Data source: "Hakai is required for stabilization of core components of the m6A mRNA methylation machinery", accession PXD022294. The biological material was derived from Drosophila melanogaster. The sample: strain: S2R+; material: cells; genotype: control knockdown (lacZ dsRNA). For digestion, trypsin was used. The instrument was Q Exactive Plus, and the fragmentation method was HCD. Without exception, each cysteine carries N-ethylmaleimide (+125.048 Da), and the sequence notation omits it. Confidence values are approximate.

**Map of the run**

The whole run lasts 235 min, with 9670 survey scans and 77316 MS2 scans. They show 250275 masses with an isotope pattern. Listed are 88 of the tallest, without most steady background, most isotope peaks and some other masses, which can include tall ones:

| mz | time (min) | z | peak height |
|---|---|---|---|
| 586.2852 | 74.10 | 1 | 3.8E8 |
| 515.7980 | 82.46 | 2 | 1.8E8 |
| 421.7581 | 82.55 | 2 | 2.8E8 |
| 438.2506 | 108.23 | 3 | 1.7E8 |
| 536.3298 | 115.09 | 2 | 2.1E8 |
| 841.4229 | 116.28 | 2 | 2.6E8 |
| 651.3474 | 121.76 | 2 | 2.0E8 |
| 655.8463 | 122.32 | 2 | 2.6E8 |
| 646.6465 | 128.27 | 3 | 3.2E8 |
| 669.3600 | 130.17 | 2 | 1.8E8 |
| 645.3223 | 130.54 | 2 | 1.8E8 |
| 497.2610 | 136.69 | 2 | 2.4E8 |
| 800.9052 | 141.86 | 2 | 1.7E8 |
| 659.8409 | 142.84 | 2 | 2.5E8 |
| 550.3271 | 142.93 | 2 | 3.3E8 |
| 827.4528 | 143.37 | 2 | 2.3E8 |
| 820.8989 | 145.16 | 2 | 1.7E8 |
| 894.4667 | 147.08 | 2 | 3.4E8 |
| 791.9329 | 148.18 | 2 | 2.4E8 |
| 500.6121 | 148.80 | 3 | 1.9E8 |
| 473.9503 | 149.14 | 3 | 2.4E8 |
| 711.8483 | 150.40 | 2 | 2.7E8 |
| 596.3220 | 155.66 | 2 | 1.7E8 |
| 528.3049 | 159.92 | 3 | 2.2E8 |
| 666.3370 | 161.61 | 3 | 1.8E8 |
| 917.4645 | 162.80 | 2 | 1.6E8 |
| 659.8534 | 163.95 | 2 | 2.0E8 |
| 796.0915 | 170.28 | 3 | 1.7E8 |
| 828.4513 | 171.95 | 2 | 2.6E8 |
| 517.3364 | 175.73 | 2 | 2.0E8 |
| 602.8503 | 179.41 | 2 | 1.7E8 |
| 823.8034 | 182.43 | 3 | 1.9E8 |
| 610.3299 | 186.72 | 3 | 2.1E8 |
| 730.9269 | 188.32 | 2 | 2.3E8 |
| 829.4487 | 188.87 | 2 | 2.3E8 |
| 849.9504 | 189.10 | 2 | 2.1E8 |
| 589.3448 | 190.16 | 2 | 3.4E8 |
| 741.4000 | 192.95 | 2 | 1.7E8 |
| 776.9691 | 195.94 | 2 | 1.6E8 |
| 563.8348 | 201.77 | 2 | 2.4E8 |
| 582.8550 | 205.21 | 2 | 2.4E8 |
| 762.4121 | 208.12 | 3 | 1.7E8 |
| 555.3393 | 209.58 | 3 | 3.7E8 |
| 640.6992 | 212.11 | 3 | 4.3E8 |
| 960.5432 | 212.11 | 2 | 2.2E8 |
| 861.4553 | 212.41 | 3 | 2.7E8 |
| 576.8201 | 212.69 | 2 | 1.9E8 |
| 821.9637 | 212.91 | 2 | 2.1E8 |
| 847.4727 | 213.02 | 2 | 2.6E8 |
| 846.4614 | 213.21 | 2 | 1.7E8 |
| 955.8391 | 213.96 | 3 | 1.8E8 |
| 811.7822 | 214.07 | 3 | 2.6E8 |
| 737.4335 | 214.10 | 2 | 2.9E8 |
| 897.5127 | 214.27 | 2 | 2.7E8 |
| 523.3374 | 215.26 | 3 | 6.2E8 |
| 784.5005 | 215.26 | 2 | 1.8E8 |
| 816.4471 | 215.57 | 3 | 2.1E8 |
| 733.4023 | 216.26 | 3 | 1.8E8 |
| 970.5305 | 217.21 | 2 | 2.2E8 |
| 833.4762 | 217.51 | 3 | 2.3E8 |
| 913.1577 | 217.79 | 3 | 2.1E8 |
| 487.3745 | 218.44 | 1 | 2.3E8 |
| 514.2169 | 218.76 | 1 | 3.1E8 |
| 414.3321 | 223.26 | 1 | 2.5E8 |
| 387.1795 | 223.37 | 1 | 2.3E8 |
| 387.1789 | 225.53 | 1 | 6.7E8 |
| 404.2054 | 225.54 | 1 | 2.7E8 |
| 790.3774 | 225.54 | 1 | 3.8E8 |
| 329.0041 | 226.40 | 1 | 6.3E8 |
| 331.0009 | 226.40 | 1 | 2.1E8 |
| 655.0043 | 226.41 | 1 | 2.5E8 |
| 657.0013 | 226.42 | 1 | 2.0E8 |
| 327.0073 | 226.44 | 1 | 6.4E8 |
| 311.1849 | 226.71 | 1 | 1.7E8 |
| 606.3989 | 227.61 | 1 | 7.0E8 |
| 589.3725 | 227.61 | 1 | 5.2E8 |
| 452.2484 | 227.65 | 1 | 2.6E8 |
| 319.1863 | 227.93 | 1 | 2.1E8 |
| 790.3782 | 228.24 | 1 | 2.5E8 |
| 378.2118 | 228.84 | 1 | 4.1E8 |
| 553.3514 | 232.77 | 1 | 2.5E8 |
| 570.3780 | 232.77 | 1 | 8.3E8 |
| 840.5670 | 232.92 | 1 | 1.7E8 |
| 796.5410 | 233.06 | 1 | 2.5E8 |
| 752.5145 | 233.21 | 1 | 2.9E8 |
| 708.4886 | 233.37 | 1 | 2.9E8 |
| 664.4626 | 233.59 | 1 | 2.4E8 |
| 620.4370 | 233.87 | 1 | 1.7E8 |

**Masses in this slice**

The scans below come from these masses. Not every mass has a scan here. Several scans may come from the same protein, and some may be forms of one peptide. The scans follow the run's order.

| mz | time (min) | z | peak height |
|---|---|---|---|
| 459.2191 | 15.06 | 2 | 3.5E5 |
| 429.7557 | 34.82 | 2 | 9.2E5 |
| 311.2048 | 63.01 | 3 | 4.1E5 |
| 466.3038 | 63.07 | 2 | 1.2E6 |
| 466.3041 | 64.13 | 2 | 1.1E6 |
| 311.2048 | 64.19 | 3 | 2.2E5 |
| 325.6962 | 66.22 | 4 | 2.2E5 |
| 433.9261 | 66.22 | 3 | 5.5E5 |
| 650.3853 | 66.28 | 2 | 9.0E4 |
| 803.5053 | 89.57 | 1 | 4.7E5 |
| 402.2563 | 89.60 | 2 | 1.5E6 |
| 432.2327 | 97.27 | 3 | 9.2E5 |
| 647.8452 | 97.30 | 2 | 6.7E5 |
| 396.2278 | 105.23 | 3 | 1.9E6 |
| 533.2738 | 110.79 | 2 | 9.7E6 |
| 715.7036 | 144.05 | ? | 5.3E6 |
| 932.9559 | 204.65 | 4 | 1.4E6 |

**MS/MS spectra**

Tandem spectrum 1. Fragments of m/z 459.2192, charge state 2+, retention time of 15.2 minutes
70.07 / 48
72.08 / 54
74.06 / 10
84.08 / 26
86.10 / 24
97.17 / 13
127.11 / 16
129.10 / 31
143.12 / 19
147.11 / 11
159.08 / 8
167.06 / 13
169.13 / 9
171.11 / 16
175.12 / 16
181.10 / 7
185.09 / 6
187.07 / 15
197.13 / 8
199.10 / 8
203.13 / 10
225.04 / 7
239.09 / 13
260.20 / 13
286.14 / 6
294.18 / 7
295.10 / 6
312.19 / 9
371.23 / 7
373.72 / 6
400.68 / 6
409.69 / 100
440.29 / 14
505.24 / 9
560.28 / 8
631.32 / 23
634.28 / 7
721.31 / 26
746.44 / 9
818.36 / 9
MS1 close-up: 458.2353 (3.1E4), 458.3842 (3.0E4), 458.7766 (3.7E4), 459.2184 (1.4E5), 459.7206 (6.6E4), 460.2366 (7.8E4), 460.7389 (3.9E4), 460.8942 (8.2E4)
Match: VPSESNER, 90%
Source protein: HMG-coA reductase degradation 3, isoform A (Hrd3, Q9V415)
Fragment ions: 175.12 -> y1, 505.24 -> y4, 634.28 -> y5, 721.31 -> y6, 818.36 -> y7, 409.69 -> y7^2+, 197.13 -> b2, 400.68 -> y7-18^2+, 169.13 -> a2, 185.09 -> int PS, 70.07 -> immonium P, 72.08 -> immonium V

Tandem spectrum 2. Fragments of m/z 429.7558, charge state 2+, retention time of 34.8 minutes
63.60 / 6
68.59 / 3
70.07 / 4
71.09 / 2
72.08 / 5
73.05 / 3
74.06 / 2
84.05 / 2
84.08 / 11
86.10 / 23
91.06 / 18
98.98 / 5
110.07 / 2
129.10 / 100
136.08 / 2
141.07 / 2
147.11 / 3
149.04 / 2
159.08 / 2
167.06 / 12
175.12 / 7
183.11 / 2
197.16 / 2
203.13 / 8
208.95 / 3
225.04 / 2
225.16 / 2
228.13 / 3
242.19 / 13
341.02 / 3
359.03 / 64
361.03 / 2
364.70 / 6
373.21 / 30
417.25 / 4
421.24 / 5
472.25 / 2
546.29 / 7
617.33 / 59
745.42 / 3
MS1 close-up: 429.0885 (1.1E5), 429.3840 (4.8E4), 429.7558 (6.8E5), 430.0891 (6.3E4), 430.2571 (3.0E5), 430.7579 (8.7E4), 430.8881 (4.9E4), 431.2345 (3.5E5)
Match: LKAEIER, 98%
Source protein: HMG-coA reductase degradation 3, isoform A (Hrd3, Q9V415)
Fragment ions: 175.12 -> y1, 417.25 -> y3, 546.29 -> y4, 617.33 -> y5, 745.42 -> y6, 373.21 -> y6^2+, 242.19 -> b2, 364.70 -> y6-17^2+, 225.16 -> b2-17, 421.24 -> precursor-17^2+, 84.05 -> immonium E-18, 84.08 -> immonium K-17, 86.10 -> immonium L/I

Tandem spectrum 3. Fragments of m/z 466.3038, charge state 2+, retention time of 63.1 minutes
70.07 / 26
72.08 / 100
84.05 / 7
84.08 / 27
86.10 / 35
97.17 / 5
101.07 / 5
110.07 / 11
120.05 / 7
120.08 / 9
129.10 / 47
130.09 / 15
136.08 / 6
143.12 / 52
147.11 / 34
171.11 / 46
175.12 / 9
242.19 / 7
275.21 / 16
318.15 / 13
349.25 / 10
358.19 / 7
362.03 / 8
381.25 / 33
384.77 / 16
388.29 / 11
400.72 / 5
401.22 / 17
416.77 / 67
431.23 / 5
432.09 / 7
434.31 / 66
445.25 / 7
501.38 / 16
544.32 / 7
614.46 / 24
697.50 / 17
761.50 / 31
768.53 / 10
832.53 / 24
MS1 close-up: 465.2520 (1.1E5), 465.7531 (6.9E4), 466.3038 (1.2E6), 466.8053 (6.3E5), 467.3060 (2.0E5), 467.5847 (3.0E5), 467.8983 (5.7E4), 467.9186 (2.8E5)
Match: VAM[Oxidation]ILLKK, 99%
Source protein: HMG-coA reductase degradation 3, isoform A (Hrd3, Q9V415)
Fragment ions: 147.11 -> y1, 275.21 -> y2, 388.29 -> y3, 501.38 -> y4, 614.46 -> y5, 761.50 -> y6, 381.25 -> y6^2+, 832.53 -> y7, 416.77 -> y7^2+, 171.11 -> b2, 318.15 -> b3, 431.23 -> b4, 544.32 -> b5, 129.10 -> y1-18, 130.09 -> y1-17, 697.50 -> y6-64, 349.25 -> y6-64^2+, 768.53 -> y7-64, 384.77 -> y7-64^2+, 143.12 -> a2, 434.31 -> precursor-64^2+, 242.19 -> int LK, 445.25 -> int AM[Oxidation]IL, 72.08 -> immonium V, 84.08 -> immonium K-17, 86.10 -> immonium L/I

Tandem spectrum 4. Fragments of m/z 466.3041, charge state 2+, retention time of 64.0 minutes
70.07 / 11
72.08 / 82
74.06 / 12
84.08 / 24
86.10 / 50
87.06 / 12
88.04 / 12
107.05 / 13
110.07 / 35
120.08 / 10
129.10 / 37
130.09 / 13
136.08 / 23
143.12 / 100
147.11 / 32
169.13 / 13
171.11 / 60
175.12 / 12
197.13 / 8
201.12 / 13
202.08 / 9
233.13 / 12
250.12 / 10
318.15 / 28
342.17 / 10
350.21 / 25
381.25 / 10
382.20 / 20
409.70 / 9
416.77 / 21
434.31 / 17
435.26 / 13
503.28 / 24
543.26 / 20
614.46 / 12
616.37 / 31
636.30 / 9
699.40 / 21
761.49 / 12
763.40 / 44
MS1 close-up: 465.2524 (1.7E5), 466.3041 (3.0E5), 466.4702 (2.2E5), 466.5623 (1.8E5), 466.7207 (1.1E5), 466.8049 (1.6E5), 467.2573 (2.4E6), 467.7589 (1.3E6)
The same precursor as scan 3. Shared peaks include scan 3's b2, b3, y1, y5, y6, y6^2+ and y7^2+.
Match: VAM[Oxidation]ILLKK, 99%
Source protein: HMG-coA reductase degradation 3, isoform A (Hrd3, Q9V415)
Fragment ions: 147.11 -> y1, 614.46 -> y5, 761.49 -> y6, 381.25 -> y6^2+, 416.77 -> y7^2+, 171.11 -> b2, 318.15 -> b3, 129.10 -> y1-18, 130.09 -> y1-17, 143.12 -> a2, 434.31 -> precursor-64^2+, 72.08 -> immonium V, 84.08 -> immonium K-17, 86.10 -> immonium L/I

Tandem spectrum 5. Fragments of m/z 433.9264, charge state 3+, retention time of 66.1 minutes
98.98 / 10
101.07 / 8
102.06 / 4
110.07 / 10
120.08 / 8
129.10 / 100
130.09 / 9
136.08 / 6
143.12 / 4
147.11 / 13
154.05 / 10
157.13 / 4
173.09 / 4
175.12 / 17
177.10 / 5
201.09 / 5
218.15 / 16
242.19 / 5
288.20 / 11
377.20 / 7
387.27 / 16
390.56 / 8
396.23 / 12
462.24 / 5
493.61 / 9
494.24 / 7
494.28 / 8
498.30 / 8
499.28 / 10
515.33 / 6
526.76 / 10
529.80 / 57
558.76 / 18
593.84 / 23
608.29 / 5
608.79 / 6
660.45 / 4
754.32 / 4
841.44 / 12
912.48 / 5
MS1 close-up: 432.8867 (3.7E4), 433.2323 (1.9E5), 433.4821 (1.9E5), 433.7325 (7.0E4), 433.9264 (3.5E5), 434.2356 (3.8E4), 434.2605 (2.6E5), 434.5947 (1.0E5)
Match: LKAEIERIEAK, 99%
Source protein: HMG-coA reductase degradation 3, isoform A (Hrd3, Q9V415)
Fragment ions: 147.11 -> y1, 218.15 -> y2, 494.28 -> y8^2+, 529.80 -> y9^2+, 593.84 -> y10^2+, 396.23 -> y10^3+, 242.19 -> b2, 129.10 -> y1-18, 130.09 -> y1-17, 102.06 -> immonium E

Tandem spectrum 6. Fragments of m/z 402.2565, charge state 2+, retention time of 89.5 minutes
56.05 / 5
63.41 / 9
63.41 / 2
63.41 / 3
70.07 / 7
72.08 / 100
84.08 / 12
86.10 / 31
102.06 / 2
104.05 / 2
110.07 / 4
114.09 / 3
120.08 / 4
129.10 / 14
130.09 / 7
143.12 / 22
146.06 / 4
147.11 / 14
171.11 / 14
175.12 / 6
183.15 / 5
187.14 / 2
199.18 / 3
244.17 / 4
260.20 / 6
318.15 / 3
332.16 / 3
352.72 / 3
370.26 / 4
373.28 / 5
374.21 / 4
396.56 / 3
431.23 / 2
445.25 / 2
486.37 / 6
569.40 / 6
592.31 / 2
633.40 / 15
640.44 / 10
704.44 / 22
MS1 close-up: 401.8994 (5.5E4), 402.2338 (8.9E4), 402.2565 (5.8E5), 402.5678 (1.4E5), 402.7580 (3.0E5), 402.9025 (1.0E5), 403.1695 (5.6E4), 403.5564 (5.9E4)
Relative to scan 3, the neutral mass is about 128.09 Da lighter. Recurring here: scan 3's b2, b3, b4 and y1. Shifted by that mass: that scan's y3 to 260.20 (y2 here), y4 to 373.28 (y3 here), y5 to 486.37 (y4 here), y6 to 633.40 (y5 here), y7 to 704.44 (y6 here).
Match: VAM[Oxidation]ILLK, 99%
Source protein: HMG-coA reductase degradation 3, isoform A (Hrd3, Q9V415)
Fragment ions: 147.11 -> y1, 260.20 -> y2, 373.28 -> y3, 486.37 -> y4, 633.40 -> y5, 704.44 -> y6, 352.72 -> y6^2+, 171.11 -> b2, 318.15 -> b3, 431.23 -> b4, 129.10 -> y1-18, 130.09 -> y1-17, 569.40 -> y5-64, 640.44 -> y6-64, 143.12 -> a2, 370.26 -> precursor-64^2+, 332.16 -> int AM[Oxidation]I, 374.21 -> int M[Oxidation]IL, 445.25 -> int AM[Oxidation]IL, 72.08 -> immonium V, 84.08 -> immonium K-17, 86.10 -> immonium L/I, 104.05 -> immonium M

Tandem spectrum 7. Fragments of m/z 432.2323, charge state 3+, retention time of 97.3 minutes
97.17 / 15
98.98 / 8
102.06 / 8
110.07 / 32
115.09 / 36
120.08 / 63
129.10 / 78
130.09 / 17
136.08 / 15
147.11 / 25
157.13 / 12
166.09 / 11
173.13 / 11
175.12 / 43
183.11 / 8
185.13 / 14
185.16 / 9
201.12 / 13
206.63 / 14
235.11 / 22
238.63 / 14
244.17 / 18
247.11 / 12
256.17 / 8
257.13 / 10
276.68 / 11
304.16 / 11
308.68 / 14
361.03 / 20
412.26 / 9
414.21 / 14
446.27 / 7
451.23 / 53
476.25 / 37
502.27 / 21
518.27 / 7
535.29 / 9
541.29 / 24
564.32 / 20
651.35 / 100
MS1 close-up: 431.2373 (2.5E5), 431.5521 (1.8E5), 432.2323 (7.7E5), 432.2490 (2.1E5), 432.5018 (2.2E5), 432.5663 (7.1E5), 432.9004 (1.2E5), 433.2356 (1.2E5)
Match: TKVM[Oxidation]PASLFER, 99%
Source protein: HMG-coA reductase degradation 3, isoform A (Hrd3, Q9V415)
Fragment ions: 175.12 -> y1, 304.16 -> y2, 451.23 -> y3, 564.32 -> y4, 651.35 -> y5, 476.25 -> b4, 238.63 -> b4^2+, 412.26 -> b4-64, 173.13 -> int SL-28, 183.11 -> int SL-18, 201.12 -> int SL, 247.11 -> int VM[Oxidation], 102.06 -> immonium E, 120.08 -> immonium F

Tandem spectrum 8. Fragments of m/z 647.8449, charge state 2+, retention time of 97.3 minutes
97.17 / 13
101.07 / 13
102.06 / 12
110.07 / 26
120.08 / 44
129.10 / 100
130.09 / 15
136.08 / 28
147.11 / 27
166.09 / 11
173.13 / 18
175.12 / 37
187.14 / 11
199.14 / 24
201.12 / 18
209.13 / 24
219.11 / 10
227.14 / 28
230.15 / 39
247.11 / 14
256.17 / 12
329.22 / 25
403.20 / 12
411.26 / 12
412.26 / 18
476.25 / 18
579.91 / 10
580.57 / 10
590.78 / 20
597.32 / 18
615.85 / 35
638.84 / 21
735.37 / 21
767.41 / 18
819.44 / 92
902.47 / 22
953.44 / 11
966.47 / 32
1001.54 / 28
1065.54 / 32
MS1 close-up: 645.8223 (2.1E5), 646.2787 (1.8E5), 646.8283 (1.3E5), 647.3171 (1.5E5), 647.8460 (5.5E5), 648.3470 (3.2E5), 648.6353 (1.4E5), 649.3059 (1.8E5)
Match: TKVM[Oxidation]PASLFER, 99%
Source protein: HMG-coA reductase degradation 3, isoform A (Hrd3, Q9V415)
Fragment ions: 175.12 -> y1, 819.44 -> y7, 966.47 -> y8, 1065.54 -> y9, 597.32 -> y10^2+, 230.15 -> b2, 329.22 -> b3, 476.25 -> b4, 902.47 -> y8-64, 1001.54 -> y9-64, 412.26 -> b4-64, 615.85 -> precursor-64^2+, 638.84 -> precursor-18^2+, 102.06 -> immonium E, 120.08 -> immonium F

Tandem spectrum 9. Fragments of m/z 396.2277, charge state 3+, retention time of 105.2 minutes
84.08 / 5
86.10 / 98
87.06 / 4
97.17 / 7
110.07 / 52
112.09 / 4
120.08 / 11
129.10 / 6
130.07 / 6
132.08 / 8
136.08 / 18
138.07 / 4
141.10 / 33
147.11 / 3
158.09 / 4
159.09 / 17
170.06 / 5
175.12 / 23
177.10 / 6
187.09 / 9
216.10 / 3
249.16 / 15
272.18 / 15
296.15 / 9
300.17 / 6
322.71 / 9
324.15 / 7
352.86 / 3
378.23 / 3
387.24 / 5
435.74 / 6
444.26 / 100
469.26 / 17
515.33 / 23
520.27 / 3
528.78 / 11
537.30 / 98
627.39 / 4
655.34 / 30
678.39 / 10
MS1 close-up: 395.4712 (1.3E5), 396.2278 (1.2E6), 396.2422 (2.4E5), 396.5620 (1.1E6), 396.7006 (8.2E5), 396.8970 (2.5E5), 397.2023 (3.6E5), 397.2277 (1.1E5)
Match: LWNESLIRR, 95%
Source protein: HMG-coA reductase degradation 3, isoform A (Hrd3, Q9V415)
Fragment ions: 175.12 -> y1, 322.71 -> y5^2+, 387.24 -> y6^2+, 444.26 -> y7^2+, 537.30 -> y8^2+, 300.17 -> b2, 158.09 -> y1-17, 627.39 -> y5-17, 378.23 -> y6-18^2+, 435.74 -> y7-17^2+, 528.78 -> y8-17^2+, 272.18 -> a2, 86.10 -> immonium L/I, 87.06 -> immonium N, 112.09 -> immonium R-17, 159.09 -> immonium W

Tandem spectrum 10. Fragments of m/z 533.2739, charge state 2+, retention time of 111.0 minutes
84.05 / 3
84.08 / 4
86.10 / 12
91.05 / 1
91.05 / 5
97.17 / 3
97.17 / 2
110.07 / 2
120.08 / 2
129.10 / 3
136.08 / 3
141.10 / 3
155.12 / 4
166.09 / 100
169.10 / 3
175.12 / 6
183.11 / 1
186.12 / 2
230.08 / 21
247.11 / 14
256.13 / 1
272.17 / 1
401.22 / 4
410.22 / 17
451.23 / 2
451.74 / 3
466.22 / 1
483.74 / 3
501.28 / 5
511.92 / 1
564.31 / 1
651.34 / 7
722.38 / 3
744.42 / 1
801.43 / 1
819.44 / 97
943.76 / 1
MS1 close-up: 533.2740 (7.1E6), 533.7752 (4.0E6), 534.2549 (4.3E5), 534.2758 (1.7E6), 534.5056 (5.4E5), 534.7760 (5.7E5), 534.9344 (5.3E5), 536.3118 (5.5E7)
Relative to scan 7, this peptide measures about 229.14 Da lighter. Recurring here: that scan's y1, y3, y4 and y5. Moved by the same mass: scan 7's b4 to 247.11 (b2 here).
Match: VM[Oxidation]PASLFER, 99%
Source protein: HMG-coA reductase degradation 3, isoform A (Hrd3, Q9V415)
Fragment ions: 175.12 -> y1, 451.23 -> y3, 564.31 -> y4, 651.34 -> y5, 722.38 -> y6, 819.44 -> y7, 410.22 -> y7^2+, 483.74 -> y8^2+, 247.11 -> b2, 801.43 -> y7-18, 401.22 -> y7-18^2+, 451.74 -> y8-64^2+, 183.11 -> b2-64, 501.28 -> precursor-64^2+, 141.10 -> int PA-28, 169.10 -> int PA, 256.13 -> int PAS, 84.05 -> immonium E-18, 86.10 -> immonium L/I, 120.08 -> immonium F

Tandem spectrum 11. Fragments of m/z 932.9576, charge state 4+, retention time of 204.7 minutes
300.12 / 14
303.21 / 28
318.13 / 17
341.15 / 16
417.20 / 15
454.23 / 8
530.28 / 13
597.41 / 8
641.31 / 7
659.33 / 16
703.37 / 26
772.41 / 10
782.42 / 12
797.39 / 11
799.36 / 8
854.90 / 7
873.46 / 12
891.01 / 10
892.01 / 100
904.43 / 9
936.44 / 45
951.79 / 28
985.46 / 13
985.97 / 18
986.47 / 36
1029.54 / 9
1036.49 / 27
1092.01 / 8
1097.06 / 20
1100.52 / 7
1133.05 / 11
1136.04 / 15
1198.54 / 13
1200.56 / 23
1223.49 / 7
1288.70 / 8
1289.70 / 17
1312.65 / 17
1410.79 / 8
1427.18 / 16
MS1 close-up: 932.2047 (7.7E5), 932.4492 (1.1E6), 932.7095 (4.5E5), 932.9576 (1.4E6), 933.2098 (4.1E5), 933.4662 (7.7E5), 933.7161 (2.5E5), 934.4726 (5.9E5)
Match: STEVLELTPDQIEAQTVYDNAMDM[Oxidation]LAKPSTDKR at M+3, 55%; alternatively STEVLELTPDQIEAQTVYDNAM[Oxidation]DMLAKPSTDKR at M+3, 45%
The doubt is over which residue is modified.
Source protein: HMG-coA reductase degradation 3, isoform A (Hrd3, Q9V415)
Fragment ions (top candidate): 303.21 -> y2, 703.37 -> y6, 797.39 -> y14^2+, 854.90 -> y15^2+, 936.44 -> y16^2+, 985.97 -> y17^2+, 1036.49 -> y18^2+, 1100.52 -> y19^2+, 1136.04 -> y20^2+, 1200.56 -> y21^2+, 1427.18 -> y25^2+, 951.79 -> y25^3+, 985.46 -> y26^3+, 318.13 -> b3, 417.20 -> b4, 530.28 -> b5, 659.33 -> b6, 772.41 -> b7, 873.46 -> b8, 904.43 -> y16-64^2+, 1092.01 -> y19-17^2+, 300.12 -> b3-18, 641.31 -> b6-18, 341.15 -> int PDQ, 454.23 -> int PDQI, 986.47 -> y17^2+ iso1

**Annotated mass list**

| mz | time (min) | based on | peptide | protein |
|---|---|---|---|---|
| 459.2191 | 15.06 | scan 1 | VPSESNER | Hrd3 |
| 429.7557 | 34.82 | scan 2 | LKAEIER | Hrd3 |
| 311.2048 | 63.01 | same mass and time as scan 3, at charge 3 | VAM[Oxidation]ILLKK | Hrd3 |
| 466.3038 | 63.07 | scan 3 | VAM[Oxidation]ILLKK | Hrd3 |
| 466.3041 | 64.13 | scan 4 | VAM[Oxidation]ILLKK | Hrd3 |
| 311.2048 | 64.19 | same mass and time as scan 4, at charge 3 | VAM[Oxidation]ILLKK | Hrd3 |
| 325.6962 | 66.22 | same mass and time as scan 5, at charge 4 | LKAEIERIEAK | Hrd3 |
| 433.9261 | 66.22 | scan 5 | LKAEIERIEAK | Hrd3 |
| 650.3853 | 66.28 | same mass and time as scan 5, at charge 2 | LKAEIERIEAK | Hrd3 |
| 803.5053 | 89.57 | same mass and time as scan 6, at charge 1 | VAM[Oxidation]ILLK | Hrd3 |
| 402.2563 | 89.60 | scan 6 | VAM[Oxidation]ILLK | Hrd3 |
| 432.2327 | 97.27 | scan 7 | TKVM[Oxidation]PASLFER | Hrd3 |
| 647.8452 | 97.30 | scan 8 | TKVM[Oxidation]PASLFER | Hrd3 |
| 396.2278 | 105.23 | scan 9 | LWNESLIRR | Hrd3 |
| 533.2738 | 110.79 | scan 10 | VM[Oxidation]PASLFER | Hrd3 |
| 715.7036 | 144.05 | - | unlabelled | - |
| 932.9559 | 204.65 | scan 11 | STEVLELTPDQIEAQTVYDNAMDM[Oxidation]LAKPSTDKR at M+3 (site uncertain) | Hrd3 |

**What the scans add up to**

- Scans 1, 2, 3, 4, 5, 6, 7, 8, 9, 10 and 11: 9 peptides of HMG-coA reductase degradation 3, isoform A (Hrd3, Q9V415). These scans cover residues 78-85, 100-119, 122-132 and 135-175 of its 819 residues.